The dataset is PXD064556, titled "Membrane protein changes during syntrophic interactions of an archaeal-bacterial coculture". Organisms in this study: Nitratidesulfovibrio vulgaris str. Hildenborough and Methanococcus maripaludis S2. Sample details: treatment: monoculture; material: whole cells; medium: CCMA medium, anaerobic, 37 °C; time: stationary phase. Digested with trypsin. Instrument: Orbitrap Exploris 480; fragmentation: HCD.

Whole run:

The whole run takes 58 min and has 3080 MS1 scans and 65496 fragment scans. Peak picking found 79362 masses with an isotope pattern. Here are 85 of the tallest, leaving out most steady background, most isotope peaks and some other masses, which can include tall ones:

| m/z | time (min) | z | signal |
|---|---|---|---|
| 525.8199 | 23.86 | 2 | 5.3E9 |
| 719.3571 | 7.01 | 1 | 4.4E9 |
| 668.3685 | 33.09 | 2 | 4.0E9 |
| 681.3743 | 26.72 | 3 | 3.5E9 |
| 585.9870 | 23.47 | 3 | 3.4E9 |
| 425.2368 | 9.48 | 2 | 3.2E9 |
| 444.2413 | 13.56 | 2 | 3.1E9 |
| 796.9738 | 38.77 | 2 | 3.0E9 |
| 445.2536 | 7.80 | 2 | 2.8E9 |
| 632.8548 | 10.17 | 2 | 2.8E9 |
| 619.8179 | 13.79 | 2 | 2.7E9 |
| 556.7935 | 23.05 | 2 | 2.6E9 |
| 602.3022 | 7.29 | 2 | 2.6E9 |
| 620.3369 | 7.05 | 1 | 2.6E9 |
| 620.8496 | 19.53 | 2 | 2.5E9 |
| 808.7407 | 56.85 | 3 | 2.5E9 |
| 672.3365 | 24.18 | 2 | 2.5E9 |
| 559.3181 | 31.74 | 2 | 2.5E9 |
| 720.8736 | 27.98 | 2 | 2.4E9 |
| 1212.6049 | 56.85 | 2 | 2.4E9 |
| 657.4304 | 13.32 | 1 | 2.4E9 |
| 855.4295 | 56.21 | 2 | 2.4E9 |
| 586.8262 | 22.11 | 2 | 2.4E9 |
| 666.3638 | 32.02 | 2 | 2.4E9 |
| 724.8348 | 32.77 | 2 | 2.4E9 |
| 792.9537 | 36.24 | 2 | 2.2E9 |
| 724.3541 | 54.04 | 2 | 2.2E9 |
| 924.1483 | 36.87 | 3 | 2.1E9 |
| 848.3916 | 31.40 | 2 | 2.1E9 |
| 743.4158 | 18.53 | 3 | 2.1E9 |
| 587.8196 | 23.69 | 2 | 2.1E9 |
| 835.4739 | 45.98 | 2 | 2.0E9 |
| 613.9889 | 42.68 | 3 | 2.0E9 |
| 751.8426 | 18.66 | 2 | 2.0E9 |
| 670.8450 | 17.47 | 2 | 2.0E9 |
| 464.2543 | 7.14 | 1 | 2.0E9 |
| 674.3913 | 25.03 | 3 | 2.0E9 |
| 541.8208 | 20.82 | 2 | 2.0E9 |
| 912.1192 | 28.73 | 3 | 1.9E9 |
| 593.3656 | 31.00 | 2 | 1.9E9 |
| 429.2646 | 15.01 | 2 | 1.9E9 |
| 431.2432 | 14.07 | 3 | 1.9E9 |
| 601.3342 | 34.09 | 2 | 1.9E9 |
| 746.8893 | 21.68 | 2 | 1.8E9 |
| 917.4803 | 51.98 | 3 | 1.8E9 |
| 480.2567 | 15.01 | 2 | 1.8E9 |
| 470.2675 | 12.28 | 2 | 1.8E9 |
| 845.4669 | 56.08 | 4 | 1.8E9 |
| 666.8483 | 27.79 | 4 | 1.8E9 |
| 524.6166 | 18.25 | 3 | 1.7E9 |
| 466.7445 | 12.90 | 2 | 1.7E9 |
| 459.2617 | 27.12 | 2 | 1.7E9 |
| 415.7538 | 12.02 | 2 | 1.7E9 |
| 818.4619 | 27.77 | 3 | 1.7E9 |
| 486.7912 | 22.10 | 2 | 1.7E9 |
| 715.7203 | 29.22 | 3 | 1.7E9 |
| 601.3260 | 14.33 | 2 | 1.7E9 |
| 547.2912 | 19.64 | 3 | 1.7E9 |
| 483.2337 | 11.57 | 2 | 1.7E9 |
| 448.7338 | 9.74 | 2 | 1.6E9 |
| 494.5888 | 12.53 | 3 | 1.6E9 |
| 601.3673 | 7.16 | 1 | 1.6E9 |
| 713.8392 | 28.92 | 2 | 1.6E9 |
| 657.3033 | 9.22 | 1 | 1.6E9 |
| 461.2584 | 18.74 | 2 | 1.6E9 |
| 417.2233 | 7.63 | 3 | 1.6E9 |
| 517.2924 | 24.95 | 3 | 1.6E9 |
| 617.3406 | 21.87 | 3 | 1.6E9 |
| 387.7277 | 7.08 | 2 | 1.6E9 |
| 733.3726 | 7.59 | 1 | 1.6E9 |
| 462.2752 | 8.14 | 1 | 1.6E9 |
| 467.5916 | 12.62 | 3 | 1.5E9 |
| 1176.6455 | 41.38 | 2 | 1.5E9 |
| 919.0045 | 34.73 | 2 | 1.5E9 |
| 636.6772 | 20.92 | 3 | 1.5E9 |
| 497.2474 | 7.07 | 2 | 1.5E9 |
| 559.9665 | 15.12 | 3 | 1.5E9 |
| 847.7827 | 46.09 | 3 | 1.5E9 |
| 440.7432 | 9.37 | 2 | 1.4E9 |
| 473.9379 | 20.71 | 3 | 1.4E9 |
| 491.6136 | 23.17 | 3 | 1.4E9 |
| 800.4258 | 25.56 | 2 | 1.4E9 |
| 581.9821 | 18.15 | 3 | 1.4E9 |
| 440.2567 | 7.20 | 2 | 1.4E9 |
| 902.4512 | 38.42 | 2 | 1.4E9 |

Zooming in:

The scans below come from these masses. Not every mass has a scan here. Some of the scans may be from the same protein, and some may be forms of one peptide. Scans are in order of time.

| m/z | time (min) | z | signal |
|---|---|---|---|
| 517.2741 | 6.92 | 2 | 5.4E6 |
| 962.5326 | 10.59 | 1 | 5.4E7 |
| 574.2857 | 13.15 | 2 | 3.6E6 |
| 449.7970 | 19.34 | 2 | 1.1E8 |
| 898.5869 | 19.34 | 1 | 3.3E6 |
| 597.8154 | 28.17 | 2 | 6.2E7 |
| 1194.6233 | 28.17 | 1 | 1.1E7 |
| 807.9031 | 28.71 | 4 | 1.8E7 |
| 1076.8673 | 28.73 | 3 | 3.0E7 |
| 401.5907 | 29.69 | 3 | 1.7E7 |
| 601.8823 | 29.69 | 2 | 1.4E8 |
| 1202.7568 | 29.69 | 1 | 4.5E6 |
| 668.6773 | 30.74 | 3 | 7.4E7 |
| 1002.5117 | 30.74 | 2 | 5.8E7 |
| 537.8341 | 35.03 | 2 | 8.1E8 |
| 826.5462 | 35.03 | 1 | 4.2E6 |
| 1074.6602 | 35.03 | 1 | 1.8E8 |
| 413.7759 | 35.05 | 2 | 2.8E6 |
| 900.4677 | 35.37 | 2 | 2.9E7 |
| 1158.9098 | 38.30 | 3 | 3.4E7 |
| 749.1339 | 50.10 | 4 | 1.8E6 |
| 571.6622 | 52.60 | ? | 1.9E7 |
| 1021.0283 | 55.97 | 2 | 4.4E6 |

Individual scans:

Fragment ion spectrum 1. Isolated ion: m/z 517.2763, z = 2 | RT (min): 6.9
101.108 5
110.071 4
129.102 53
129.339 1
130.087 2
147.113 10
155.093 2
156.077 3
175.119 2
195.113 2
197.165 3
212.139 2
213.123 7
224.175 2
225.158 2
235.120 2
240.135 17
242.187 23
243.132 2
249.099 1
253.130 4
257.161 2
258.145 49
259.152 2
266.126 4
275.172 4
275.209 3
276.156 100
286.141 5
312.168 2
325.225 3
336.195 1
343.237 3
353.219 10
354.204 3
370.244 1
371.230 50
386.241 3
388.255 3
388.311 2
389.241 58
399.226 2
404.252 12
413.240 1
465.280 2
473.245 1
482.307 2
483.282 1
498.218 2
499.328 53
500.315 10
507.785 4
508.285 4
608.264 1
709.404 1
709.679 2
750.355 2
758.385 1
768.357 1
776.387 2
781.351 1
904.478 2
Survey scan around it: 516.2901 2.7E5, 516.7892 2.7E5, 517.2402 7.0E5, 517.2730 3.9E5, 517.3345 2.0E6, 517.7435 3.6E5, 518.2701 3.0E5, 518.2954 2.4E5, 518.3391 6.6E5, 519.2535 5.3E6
Interpretation: no reliable match

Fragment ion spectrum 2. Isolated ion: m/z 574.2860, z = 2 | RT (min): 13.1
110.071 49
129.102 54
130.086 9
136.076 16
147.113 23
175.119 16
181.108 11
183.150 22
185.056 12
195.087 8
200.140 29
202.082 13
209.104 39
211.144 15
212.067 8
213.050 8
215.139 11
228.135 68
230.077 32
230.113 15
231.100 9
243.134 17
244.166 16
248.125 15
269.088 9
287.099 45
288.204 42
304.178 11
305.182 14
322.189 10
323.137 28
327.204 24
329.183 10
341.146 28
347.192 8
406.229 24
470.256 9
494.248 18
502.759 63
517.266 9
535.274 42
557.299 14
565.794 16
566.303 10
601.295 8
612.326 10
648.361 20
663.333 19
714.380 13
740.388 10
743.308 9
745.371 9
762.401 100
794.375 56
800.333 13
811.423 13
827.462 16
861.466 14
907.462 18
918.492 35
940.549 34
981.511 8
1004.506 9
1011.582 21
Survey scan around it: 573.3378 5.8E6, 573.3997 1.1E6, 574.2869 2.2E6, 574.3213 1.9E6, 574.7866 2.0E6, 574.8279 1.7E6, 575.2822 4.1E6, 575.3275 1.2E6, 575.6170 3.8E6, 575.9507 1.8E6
Interpretation: DNGVNIETSAK
ID confidence: very strong
Other contenders: none
From: TIGR00266 family protein (MMP0623, Q6LZK4)
Peak identities:
147.113: y1+
305.182: y3+
406.229: y4+
535.274: y5+
648.361: y6+
762.401: y7+
861.466: y8+
918.492: y9+
230.077: b2+
287.099: b3+
129.102: y1-H2O+
130.086: y1-NH3+
200.140: y2-H2O+
517.266: y5-H2O+
745.371: y7-NH3+
212.067: b2-H2O+
213.050: b2-NH3+
269.088: b3-H2O+
202.082: a2+
327.204: internal VNI

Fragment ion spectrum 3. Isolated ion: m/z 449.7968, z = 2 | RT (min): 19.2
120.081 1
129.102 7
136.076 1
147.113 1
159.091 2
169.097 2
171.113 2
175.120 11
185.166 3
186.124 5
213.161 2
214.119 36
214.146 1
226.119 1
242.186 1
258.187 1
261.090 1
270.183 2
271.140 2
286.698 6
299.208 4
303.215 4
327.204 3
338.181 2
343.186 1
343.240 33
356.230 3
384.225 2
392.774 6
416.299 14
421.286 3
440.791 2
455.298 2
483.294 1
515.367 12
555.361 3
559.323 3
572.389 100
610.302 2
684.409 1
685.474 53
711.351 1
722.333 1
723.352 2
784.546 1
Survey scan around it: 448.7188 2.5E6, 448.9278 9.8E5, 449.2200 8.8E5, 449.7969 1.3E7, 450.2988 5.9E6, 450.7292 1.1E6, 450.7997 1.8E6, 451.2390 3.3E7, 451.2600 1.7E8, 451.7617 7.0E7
Interpretation: GGVLGVLKR
ID confidence: very strong
Other contenders: none
From: TIGR00266 family protein (MMP0623, Q6LZK4)
Peak identities:
175.120: y1+
303.215: y2+
416.299: y3+
515.367: y4+
258.187: y4++
572.389: y5+
286.698: y5++
685.474: y6+
343.240: y6++
784.546: y7+
392.774: y7++
421.286: y8++
214.119: b3+
327.204: b4+
384.225: b5+
483.294: b6+
555.361: y5-NH3+
186.124: a3+
299.208: a4+
356.230: a5+
455.298: a6+
440.791: precursor-H2O++
171.113: internal LG
185.166: internal VL-CO
213.161: internal VL
242.186: internal LK
270.183: internal GVL

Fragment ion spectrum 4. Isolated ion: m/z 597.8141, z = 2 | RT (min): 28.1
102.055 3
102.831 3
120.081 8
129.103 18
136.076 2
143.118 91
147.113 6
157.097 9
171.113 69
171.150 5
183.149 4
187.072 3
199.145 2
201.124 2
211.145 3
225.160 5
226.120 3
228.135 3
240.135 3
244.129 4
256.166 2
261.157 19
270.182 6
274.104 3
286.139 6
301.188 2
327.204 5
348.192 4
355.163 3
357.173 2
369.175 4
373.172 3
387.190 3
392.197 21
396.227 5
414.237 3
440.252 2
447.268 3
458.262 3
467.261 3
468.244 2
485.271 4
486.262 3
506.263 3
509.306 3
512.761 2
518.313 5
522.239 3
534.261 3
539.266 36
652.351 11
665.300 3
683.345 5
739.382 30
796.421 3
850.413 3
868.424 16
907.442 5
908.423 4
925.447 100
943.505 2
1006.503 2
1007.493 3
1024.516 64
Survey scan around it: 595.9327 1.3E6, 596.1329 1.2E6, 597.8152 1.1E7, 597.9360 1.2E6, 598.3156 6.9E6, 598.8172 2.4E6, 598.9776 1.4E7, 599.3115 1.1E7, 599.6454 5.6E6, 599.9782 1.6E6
Interpretation: AVVGESIFMNK
ID confidence: very strong
Other contenders: none
From: TIGR00266 family protein (MMP0623, Q6LZK4)
Peak identities:
147.113: y1+
261.157: y2+
392.197: y3+
539.266: y4+
652.351: y5+
739.382: y6+
868.424: y7+
925.447: y8+
1024.516: y9+
512.761: y9++
171.113: b2+
270.182: b3+
327.204: b4+
129.103: y1-H2O+
244.129: y2-NH3+
522.239: y4-NH3+
850.413: y7-H2O+
907.442: y8-H2O+
908.423: y8-NH3+
1006.503: y9-H2O+
1007.493: y9-NH3+
143.118: a2+
157.097: internal VG
171.150: internal VV-CO
187.072: internal GE
199.145: internal VV
201.124: internal SI
256.166: internal VVG
274.104: internal GES
286.139: internal VGE
348.192: internal SIF
373.172: internal VGES
387.190: internal GESI
102.055: immonium E
120.081: immonium F

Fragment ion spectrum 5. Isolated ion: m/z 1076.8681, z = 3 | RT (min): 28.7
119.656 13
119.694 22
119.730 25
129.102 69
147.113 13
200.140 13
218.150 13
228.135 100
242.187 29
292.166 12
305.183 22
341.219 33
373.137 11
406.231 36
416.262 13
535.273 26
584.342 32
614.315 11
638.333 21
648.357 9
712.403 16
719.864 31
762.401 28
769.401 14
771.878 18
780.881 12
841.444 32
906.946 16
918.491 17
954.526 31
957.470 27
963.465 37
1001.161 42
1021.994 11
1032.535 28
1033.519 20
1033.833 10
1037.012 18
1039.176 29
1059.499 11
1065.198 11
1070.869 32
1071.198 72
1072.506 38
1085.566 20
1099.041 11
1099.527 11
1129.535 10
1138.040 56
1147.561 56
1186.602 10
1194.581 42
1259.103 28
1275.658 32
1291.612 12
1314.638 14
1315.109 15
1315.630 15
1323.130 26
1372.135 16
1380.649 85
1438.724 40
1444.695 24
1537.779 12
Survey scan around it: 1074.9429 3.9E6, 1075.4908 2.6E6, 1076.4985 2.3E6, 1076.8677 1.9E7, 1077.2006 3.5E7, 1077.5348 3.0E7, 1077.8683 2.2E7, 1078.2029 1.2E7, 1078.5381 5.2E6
Against scan 2, the neutral mass is about 2081.03 Da heavier. The peaks in common include that scan's y1+, y3+, y4+, y5+, y6+, y7+ and y9+.
Interpretation: INLKDQEIMTETGSMVYKDNGVNIETSAK
ID confidence: very strong
Other contenders: none
From: TIGR00266 family protein (MMP0623, Q6LZK4)
Peak identities:
147.113: y1+
218.150: y2+
305.183: y3+
406.231: y4+
535.273: y5+
648.357: y6+
762.401: y7+
918.491: y9+
1032.535: y10+
1147.561: y11+
1275.658: y12+
638.333: y12++
1438.724: y13+
719.864: y13++
1537.779: y14+
769.401: y14++
906.946: y17++
957.470: y18++
1021.994: y19++
1072.506: y20++
1138.040: y21++
1194.581: y22++
1259.103: y23++
1323.130: y24++
1380.649: y25++
1444.695: y26++
963.465: y26+++
1001.161: y27+++
1039.176: y28+++
228.135: b2+
341.219: b3+
584.342: b5+
712.403: b6+
841.444: b7+
954.526: b8+
1085.566: b9+
780.881: b14++
1099.041: b19++
129.102: y1-H2O+
1372.135: y25-NH3++
771.878: b14-H2O++
200.140: a2+
1070.869: precursor-H2O+++
1071.198: precursor-NH3+++
242.187: internal LK
292.166: internal YK
373.137: internal DQE

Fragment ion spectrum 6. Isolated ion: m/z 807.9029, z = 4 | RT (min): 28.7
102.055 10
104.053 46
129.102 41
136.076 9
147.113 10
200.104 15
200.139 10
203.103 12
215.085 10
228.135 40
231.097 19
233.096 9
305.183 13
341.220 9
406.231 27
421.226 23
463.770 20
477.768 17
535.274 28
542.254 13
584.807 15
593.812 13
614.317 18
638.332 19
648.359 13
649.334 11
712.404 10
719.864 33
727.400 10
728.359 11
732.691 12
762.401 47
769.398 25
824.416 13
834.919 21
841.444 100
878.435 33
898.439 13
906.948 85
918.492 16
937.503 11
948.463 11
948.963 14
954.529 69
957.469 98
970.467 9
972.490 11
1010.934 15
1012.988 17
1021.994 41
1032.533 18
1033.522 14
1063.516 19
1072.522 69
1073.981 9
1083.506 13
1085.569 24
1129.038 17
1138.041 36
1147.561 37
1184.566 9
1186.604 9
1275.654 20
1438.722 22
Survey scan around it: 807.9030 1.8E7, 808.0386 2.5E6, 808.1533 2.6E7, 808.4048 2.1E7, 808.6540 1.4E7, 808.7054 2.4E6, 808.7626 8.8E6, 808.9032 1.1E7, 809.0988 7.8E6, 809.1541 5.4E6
Same neutral mass as scan 5, at another charge and at about the same time. Shared peaks include that scan's y13+, y13++, y14++, y17++, y18++, y19++, y20++ and y21++.
Interpretation: INLKDQEIMTETGSMVYKDNGVNIETSAK
ID confidence: very strong
Other contenders: none
From: TIGR00266 family protein (MMP0623, Q6LZK4)
Peak identities:
147.113: y1+
305.183: y3+
406.231: y4+
535.274: y5+
648.359: y6+
762.401: y7+
918.492: y9+
1032.533: y10+
1147.561: y11+
1275.654: y12+
638.332: y12++
1438.722: y13+
719.864: y13++
769.398: y14++
834.919: y15++
878.435: y16++
906.948: y17++
957.469: y18++
1021.994: y19++
1072.522: y20++
1138.041: y21++
228.135: b2+
341.220: b3+
712.404: b6+
841.444: b7+
421.226: b7++
954.529: b8+
477.768: b8++
1085.569: b9+
593.812: b10++
1184.566: b21++
129.102: y1-H2O+
898.439: y17-NH3++
948.463: y18-H2O++
948.963: y18-NH3++
1012.988: y19-H2O++
1063.516: y20-H2O++
1129.038: y21-H2O++
824.416: b7-NH3+
937.503: b8-NH3+
584.807: b10-H2O++
649.334: b11-H2O++
728.359: b13-H2O++
200.139: a2+
203.103: internal TE-CO
215.085: internal MT-H2O
231.097: internal TE
233.096: internal MT
102.055: immonium E
104.053: immonium M
136.076: immonium Y

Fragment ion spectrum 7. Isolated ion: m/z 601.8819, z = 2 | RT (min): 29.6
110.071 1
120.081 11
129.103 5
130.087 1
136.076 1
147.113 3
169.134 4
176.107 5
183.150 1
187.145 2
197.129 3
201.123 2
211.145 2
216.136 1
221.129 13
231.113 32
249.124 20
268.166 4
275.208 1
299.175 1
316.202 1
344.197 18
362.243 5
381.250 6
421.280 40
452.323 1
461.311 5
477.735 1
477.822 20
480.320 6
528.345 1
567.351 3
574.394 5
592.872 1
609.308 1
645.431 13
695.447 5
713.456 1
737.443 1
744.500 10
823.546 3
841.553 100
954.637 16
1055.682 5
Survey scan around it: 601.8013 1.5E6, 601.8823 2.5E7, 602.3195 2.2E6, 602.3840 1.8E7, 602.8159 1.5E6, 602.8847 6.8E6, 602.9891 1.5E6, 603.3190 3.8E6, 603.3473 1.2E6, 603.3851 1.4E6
Interpretation: FTLPVALVSKK
ID confidence: very strong
Other contenders: none
From: F420-non-reducing hydrogenase subunit (vhuG, Q6LWL4)
Peak identities:
147.113: y1+
275.208: y2+
362.243: y3+
461.311: y4+
574.394: y5+
645.431: y6+
744.500: y7+
841.553: y8+
421.280: y8++
954.637: y9+
477.822: y9++
1055.682: y10+
528.345: y10++
249.124: b2+
129.103: y1-H2O+
130.087: y1-NH3+
823.546: y8-H2O+
231.113: b2-H2O+
344.197: b3-H2O+
221.129: a2+
592.872: precursor-H2O++
169.134: internal PV-CO
183.150: internal LP-CO
197.129: internal PV
211.145: internal LP
216.136: internal SK
268.166: internal PVA
381.250: internal LPVA
480.320: internal PVALV
567.351: internal PVALVS
120.081: immonium F

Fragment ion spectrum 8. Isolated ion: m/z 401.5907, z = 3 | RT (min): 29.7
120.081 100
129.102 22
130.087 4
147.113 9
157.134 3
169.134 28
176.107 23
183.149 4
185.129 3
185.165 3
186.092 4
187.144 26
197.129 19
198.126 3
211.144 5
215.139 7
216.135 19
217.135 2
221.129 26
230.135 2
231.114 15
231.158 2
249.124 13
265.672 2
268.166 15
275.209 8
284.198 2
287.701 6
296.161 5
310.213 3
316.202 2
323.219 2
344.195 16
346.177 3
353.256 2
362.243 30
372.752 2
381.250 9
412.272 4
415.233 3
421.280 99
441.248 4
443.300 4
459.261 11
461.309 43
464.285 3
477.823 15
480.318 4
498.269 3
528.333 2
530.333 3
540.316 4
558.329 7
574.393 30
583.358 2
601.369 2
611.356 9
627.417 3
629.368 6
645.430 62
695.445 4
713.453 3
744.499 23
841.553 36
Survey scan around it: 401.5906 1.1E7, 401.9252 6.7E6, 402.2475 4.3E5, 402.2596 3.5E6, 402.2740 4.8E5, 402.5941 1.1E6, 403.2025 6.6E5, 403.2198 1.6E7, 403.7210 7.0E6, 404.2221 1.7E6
The same neutral mass as scan 7, at another charge and at about the same time. The peaks in common include that scan's y3+, y4+, y5+, y6+, y7+, y8+, y8++ and y9++.
Interpretation: FTLPVALVSKK
ID confidence: very strong
Other contenders: none
From: F420-non-reducing hydrogenase subunit (vhuG, Q6LWL4)
Peak identities:
147.113: y1+
275.209: y2+
362.243: y3+
461.309: y4+
231.158: y4++
574.393: y5+
287.701: y5++
645.430: y6+
323.219: y6++
744.499: y7+
372.752: y7++
841.553: y8+
421.280: y8++
477.823: y9++
249.124: b2+
459.261: b4+
558.329: b5+
629.368: b6+
129.102: y1-H2O+
130.087: y1-NH3+
443.300: y4-H2O+
627.417: y6-H2O+
412.272: y8-H2O++
231.114: b2-H2O+
344.195: b3-H2O+
441.248: b4-H2O+
540.316: b5-H2O+
611.356: b6-H2O+
221.129: a2+
530.333: a5+
601.369: a6+
157.134: internal AL-CO
169.134: internal PV-CO
183.149: internal LP-CO
185.129: internal AL
187.144: internal TL-CO
197.129: internal PV
211.144: internal LP
215.139: internal TL
216.135: internal SK
268.166: internal PVA
284.198: internal VAL
310.213: internal LPV
381.250: internal LPVA
480.318: internal PVALV
120.081: immonium F

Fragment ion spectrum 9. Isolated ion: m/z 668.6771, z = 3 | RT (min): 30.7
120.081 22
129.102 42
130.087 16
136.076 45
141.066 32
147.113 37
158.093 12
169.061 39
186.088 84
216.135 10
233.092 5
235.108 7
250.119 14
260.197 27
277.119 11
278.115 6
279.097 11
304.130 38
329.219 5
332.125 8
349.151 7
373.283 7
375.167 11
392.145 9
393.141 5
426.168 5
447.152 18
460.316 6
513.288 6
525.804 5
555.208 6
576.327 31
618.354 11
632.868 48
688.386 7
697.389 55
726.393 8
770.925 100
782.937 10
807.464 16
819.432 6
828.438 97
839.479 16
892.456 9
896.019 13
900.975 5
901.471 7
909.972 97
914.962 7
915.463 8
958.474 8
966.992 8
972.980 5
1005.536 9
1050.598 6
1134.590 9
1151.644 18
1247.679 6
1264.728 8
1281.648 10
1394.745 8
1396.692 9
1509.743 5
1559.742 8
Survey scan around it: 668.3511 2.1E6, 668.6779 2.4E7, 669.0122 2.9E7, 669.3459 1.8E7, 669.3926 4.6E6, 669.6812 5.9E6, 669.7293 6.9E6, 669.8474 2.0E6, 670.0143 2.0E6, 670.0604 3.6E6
Interpretation: ANYDFEITSRPSYSLLK
ID confidence: very strong
Other contenders: none
From: TIGR00266 family protein (MMP0623, Q6LZK4)
Peak identities:
147.113: y1+
260.197: y2+
373.283: y3+
460.316: y4+
807.464: y7+
1050.598: y9+
525.804: y9++
1151.644: y10+
576.327: y10++
1264.728: y11+
632.868: y11++
697.389: y12++
770.925: y13++
828.438: y14++
909.972: y15++
966.992: y16++
186.088: b2+
349.151: b3+
129.102: y1-H2O+
130.087: y1-NH3+
688.386: y12-H2O++
819.432: y14-H2O++
958.474: y16-NH3++
169.061: b2-NH3+
332.125: b3-NH3+
447.152: b4-NH3+
158.093: a2+
250.119: internal NY-CO
277.119: internal FE
278.115: internal NY
279.097: internal YD
392.145: internal DFE
393.141: internal NYD
426.168: internal YDF
555.208: internal YDFE
120.081: immonium F
136.076: immonium Y

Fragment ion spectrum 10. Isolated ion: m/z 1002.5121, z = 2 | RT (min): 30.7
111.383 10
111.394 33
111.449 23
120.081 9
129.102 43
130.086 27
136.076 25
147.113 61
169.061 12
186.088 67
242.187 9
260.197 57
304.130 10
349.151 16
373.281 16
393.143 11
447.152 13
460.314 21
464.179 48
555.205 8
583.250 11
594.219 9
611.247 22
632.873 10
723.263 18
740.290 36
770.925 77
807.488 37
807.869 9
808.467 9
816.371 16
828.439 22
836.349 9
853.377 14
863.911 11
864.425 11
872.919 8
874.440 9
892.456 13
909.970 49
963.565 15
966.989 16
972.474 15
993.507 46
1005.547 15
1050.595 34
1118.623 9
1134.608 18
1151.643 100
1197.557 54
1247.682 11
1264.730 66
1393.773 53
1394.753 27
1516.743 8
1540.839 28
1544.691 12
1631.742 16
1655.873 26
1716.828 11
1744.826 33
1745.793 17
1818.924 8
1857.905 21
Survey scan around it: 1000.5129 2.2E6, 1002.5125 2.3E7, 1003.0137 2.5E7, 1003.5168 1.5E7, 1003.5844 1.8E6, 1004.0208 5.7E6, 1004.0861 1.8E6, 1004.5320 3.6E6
The same neutral mass as scan 9, in a different charge state and at about the same time. The peaks in common include scan 9's y9+, y10+, y11+, y11++, y13++, y14++, y15++ and y16++.
Interpretation: ANYDFEITSRPSYSLLK
ID confidence: very strong
Other contenders: none
From: TIGR00266 family protein (MMP0623, Q6LZK4)
Peak identities:
147.113: y1+
260.197: y2+
373.281: y3+
460.314: y4+
963.565: y8+
1050.595: y9+
1151.643: y10+
1264.730: y11+
632.873: y11++
1393.773: y12+
1540.839: y13+
770.925: y13++
1655.873: y14+
828.439: y14++
1818.924: y15+
909.970: y15++
966.989: y16++
186.088: b2+
349.151: b3+
464.179: b4+
611.247: b5+
740.290: b6+
853.377: b7+
1197.557: b10+
1631.742: b14+
816.371: b14++
1744.826: b15+
872.919: b15++
1857.905: b16+
129.102: y1-H2O+
130.086: y1-NH3+
242.187: y2-H2O+
1134.608: y10-NH3+
169.061: b2-NH3+
447.152: b4-NH3+
594.219: b5-NH3+
723.263: b6-NH3+
836.349: b7-NH3+
863.911: b15-H2O++
583.250: a5+
1716.828: a15+
993.507: precursor-H2O++
393.143: internal NYD
120.081: immonium F
136.076: immonium Y

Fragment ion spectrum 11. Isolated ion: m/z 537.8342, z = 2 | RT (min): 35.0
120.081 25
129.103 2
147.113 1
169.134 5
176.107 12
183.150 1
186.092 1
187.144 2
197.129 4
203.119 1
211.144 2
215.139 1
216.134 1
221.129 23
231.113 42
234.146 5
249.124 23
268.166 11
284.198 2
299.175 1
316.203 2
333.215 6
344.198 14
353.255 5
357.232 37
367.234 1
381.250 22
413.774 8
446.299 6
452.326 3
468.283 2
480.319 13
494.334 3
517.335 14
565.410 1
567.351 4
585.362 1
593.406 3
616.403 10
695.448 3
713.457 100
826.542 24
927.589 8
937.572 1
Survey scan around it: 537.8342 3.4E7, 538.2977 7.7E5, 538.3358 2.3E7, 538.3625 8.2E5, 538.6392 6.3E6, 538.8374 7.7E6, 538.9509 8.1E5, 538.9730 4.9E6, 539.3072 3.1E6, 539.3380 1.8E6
Compared with scan 7, the neutral mass is about 128.10 Da lighter. Recurring here: that scan's b2+ and y1+. Moved by the same mass: scan 7's y3+ to 234.146 (y2+ here), y4+ to 333.215 (y3+ here), y5+ to 446.299 (y4+ here), y6+ to 517.335 (y5+ here), y7+ to 616.403 (y6+ here).
Interpretation: FTLPVALVSK
ID confidence: very strong
Other contenders: none
From: F420-non-reducing hydrogenase subunit (vhuG, Q6LWL4)
Peak identities:
147.113: y1+
234.146: y2+
333.215: y3+
446.299: y4+
517.335: y5+
616.403: y6+
713.457: y7+
357.232: y7++
826.542: y8+
413.774: y8++
927.589: y9+
249.124: b2+
129.103: y1-H2O+
216.134: y2-H2O+
695.448: y7-H2O+
231.113: b2-H2O+
344.198: b3-H2O+
221.129: a2+
169.134: internal PV-CO
183.150: internal LP-CO
187.144: internal TL-CO
197.129: internal PV
211.144: internal LP
215.139: internal TL
268.166: internal PVA
284.198: internal VAL
381.250: internal LPVA
480.319: internal PVALV
567.351: internal PVALVS
120.081: immonium F

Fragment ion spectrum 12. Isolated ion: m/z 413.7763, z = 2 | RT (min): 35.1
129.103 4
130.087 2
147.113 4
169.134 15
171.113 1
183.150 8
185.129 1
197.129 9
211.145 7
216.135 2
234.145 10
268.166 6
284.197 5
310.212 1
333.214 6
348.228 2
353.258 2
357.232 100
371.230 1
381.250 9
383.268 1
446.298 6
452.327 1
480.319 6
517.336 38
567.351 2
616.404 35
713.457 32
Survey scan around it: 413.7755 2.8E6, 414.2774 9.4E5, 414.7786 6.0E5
Relative to scan 11, the neutral mass is about 248.12 Da lighter. The two peak together, so the shorter may have broken off the longer in the ion source. The peaks in common include scan 11's y1+, y2+, y3+, y4+, y5+, y6+, y7+ and y7++.
Interpretation: LPVALVSK
ID confidence: very strong
Other contenders: none
From: F420-non-reducing hydrogenase subunit (vhuG, Q6LWL4)
Peak identities:
147.113: y1+
234.145: y2+
333.214: y3+
446.298: y4+
517.336: y5+
616.404: y6+
713.457: y7+
357.232: y7++
211.145: b2+
310.212: b3+
381.250: b4+
129.103: y1-H2O+
130.087: y1-NH3+
216.135: y2-H2O+
348.228: y7-H2O++
183.150: a2+
353.258: a4+
169.134: internal PV-CO
171.113: internal VA
185.129: internal AL
197.129: internal PV
268.166: internal PVA
284.197: internal VAL
371.230: internal ALVS
383.268: internal VALV
480.319: internal PVALV
567.351: internal PVALVS

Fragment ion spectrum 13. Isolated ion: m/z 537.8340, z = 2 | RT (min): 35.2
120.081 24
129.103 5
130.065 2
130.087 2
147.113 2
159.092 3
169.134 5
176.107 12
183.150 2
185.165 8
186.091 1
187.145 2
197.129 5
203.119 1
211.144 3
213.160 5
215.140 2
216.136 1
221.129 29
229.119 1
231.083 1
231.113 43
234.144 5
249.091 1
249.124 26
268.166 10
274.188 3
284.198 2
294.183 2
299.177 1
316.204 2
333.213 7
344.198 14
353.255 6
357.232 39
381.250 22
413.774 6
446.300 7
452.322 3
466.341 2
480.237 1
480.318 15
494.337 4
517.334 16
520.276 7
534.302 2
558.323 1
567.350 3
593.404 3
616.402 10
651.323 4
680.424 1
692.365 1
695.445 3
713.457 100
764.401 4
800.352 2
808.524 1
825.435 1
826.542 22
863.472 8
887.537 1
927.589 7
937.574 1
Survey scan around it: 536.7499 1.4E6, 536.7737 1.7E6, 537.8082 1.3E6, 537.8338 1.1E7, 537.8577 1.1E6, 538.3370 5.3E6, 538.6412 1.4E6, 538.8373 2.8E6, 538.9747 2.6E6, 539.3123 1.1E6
The same precursor as scan 11 and at about the same time. Recurring here: that scan's y4+, y5+, y6+, y7+, y7++, y8+, y8++ and y9+.
Interpretation: FTLPVALVSK
ID confidence: very strong
Other contenders: none
From: F420-non-reducing hydrogenase subunit (vhuG, Q6LWL4)
Peak identities:
147.113: y1+
234.144: y2+
333.213: y3+
446.300: y4+
517.334: y5+
616.402: y6+
713.457: y7+
357.232: y7++
826.542: y8+
413.774: y8++
927.589: y9+
249.124: b2+
129.103: y1-H2O+
130.087: y1-NH3+
216.136: y2-H2O+
695.445: y7-H2O+
808.524: y8-H2O+
231.113: b2-H2O+
344.198: b3-H2O+
221.129: a2+
169.134: internal PV-CO
183.150: internal LP-CO
185.165: internal LV-CO
187.145: internal TL-CO
197.129: internal PV
211.144: internal LP
213.160: internal LV
215.140: internal TL
268.166: internal PVA
284.198: internal VAL
381.250: internal LPVA
480.318: internal PVALV
567.350: internal PVALVS
120.081: immonium F

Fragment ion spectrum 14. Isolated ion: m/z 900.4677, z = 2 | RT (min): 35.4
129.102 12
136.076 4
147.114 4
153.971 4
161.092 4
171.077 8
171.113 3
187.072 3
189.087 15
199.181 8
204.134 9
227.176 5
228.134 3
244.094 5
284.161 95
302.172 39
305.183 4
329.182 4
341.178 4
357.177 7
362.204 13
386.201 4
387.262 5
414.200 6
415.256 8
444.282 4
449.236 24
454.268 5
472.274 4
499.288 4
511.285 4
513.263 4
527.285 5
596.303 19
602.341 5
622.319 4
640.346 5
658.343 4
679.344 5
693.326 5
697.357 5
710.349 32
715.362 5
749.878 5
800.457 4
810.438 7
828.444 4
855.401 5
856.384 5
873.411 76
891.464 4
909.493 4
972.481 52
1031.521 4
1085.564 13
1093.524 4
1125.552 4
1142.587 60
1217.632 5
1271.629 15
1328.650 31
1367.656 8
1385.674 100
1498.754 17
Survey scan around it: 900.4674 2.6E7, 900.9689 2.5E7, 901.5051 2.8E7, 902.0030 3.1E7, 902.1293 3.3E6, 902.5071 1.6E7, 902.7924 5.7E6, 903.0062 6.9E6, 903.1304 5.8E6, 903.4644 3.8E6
Interpretation: STLLGGEGLVYNFSGTGK
ID confidence: very strong
Other contenders: none
From: TIGR00266 family protein (MMP0623, Q6LZK4)
Peak identities:
147.114: y1+
204.134: y2+
305.183: y3+
362.204: y4+
449.236: y5+
596.303: y6+
710.349: y7+
873.411: y8+
972.481: y9+
1085.564: y10+
1142.587: y11+
1271.629: y12+
1328.650: y13+
1385.674: y14+
1498.754: y15+
749.878: y15++
189.087: b2+
302.172: b3+
415.256: b4+
472.274: b5+
658.343: b7+
715.362: b8+
828.444: b9+
129.102: y1-H2O+
855.401: y8-H2O+
856.384: y8-NH3+
1125.552: y11-NH3+
1367.656: y14-H2O+
171.077: b2-H2O+
284.161: b3-H2O+
454.268: b5-H2O+
511.285: b6-H2O+
697.357: b8-H2O+
810.438: b9-H2O+
161.092: a2+
387.262: a4+
444.282: a5+
800.457: a9+
891.464: precursor-H2O++
171.113: internal LG
187.072: internal GE
199.181: internal LL-CO
227.176: internal LL
228.134: internal LGG
244.094: internal GGE
357.177: internal LGGE
136.076: immonium Y

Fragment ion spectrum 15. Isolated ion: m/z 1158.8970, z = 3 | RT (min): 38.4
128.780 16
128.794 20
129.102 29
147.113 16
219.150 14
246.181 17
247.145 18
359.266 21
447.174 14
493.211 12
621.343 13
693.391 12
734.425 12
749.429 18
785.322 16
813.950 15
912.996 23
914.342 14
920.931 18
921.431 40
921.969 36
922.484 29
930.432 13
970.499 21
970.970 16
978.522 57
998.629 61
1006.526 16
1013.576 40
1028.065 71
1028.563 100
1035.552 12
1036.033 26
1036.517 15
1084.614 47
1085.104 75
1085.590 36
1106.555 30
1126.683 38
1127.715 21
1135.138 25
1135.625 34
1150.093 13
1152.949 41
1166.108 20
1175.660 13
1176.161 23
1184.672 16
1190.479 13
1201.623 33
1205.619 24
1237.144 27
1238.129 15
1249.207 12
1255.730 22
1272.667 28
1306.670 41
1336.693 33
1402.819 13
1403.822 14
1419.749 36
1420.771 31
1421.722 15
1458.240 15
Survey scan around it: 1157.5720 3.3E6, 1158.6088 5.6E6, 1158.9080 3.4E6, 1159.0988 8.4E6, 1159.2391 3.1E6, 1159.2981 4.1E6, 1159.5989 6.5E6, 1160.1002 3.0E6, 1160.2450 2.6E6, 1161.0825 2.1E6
Interpretation: TDETLDQGAAAANTYANAGEAALEIPDKVATLNR
ID confidence: weak
Other contenders: none
From: F420-non-reducing hydrogenase subunit (vhuG, Q6LWL4), if the peptide is right
Peak identities:
1013.576: y9+
1166.108: y22++
1201.623: y23++
1237.144: y24++
1272.667: y25++
1336.693: y27++
1458.240: y29++
447.174: b4+
Another precursor seems to contribute: FVMDYEEFEKPVTAATVLVK, charge 2, m/z 1158.60; its peaks: y1+ 147.113, y2+ 246.181, b2+ 247.145, y3+ 359.266, b4+ 493.211, b6+ 785.322, y10+ 998.629, b9+ 1190.479

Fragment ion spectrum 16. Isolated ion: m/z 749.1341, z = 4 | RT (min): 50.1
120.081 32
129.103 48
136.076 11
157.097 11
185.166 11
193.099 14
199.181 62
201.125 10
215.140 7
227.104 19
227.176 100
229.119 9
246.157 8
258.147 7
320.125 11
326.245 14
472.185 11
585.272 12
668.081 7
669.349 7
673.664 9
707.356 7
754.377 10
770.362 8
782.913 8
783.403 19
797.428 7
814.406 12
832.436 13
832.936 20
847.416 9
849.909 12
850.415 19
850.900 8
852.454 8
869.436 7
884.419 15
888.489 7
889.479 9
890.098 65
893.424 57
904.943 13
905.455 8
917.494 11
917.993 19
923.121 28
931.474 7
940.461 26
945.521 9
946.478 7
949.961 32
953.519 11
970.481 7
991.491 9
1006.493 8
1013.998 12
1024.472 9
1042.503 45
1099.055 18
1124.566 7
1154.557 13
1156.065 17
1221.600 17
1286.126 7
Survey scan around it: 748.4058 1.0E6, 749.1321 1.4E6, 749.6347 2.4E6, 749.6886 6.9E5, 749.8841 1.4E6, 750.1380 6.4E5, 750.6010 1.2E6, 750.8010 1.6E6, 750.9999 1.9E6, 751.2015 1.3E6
Interpretation: unknown

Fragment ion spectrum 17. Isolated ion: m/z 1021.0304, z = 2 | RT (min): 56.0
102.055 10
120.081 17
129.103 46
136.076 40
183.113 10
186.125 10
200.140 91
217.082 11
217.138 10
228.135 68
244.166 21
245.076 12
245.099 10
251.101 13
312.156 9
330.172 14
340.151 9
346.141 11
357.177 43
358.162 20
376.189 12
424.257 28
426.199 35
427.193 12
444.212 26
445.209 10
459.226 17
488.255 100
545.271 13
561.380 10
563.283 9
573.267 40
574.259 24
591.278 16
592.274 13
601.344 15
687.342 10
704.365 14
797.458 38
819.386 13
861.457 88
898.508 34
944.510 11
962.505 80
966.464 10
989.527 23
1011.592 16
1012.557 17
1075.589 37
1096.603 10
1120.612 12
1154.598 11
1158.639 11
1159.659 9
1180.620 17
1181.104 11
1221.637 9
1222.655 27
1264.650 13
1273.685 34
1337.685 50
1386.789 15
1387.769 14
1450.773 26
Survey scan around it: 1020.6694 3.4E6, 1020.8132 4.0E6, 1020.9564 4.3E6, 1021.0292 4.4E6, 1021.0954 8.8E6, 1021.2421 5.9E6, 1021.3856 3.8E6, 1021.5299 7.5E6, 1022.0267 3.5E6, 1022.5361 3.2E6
Interpretation: NIESFIDFITPYLPM[+15.9949]PK
ID confidence: very strong
Other contenders: none
From: TIGR00266 family protein (MMP0623, Q6LZK4)
Peak identities:
244.166: y2+
488.255: y4+
601.344: y5+
861.457: y7+
962.505: y8+
1075.589: y9+
1222.655: y10+
1337.685: y11+
1450.773: y12+
228.135: b2+
357.177: b3+
444.212: b4+
591.278: b5+
704.365: b6+
819.386: b7+
966.464: b8+
129.103: y1-H2O+
424.257: y4-CH4SO+
797.458: y7-CH4SO+
898.508: y8-CH4SO+
1011.592: y9-CH4SO+
1273.685: y11-CH4SO+
340.151: b3-NH3+
426.199: b4-H2O+
573.267: b5-H2O+
574.259: b5-NH3+
687.342: b6-NH3+
200.140: a2+
563.283: a5+
217.082: internal ES
245.099: internal PM[+15.9949]
376.189: internal FID
102.055: immonium E
120.081: immonium F
136.076: immonium Y

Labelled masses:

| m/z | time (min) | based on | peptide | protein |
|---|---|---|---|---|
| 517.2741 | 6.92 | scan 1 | unlabelled | - |
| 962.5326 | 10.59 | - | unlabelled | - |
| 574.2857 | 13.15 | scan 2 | DNGVNIETSAK | TIGR00266 family protein (Q6LZK4) |
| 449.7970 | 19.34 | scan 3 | GGVLGVLKR | TIGR00266 family protein (Q6LZK4) |
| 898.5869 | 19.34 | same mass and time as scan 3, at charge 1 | GGVLGVLKR | TIGR00266 family protein (Q6LZK4) |
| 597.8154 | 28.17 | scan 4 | AVVGESIFMNK | TIGR00266 family protein (Q6LZK4) |
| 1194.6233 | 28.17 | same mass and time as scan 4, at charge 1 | AVVGESIFMNK | TIGR00266 family protein (Q6LZK4) |
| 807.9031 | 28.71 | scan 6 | INLKDQEIMTETGSMVYKDNGVNIETSAK | TIGR00266 family protein (Q6LZK4) |
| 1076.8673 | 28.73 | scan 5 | INLKDQEIMTETGSMVYKDNGVNIETSAK | TIGR00266 family protein (Q6LZK4) |
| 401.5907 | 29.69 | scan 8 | FTLPVALVSKK | vhuG |
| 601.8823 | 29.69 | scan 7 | FTLPVALVSKK | vhuG |
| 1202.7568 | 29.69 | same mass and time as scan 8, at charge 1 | FTLPVALVSKK | vhuG |
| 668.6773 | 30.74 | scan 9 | ANYDFEITSRPSYSLLK | TIGR00266 family protein (Q6LZK4) |
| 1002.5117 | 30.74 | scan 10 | ANYDFEITSRPSYSLLK | TIGR00266 family protein (Q6LZK4) |
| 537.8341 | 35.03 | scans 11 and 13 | FTLPVALVSK | vhuG |
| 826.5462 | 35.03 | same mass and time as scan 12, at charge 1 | LPVALVSK | vhuG |
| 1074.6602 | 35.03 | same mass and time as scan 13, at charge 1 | FTLPVALVSK | vhuG |
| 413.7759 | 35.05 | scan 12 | LPVALVSK | vhuG |
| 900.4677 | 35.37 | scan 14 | STLLGGEGLVYNFSGTGK | TIGR00266 family protein (Q6LZK4) |
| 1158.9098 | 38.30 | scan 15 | TDETLDQGAAAANTYANAGEAALEIPDKVATLNR (uncertain) | vhuG, if the peptide is right |
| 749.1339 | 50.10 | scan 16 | unlabelled | - |
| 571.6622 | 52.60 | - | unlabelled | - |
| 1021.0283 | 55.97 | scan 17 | NIESFIDFITPYLPM[+15.9949]PK | TIGR00266 family protein (Q6LZK4) |

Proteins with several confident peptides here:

- Scans 2, 3, 4, 5, 6, 9, 10, 14 and 17: 7 peptides of TIGR00266 family protein (MMP0623, Q6LZK4). These scans cover residues 2-67, 180-197 and 204-220 of its 222 residues.
- Scans 7, 8, 11, 12 and 13: 3 peptides of F420-non-reducing hydrogenase subunit (vhuG, Q6LWL4). These scans cover residues 274-284 of its 288 residues. Scan 15 may belong here too.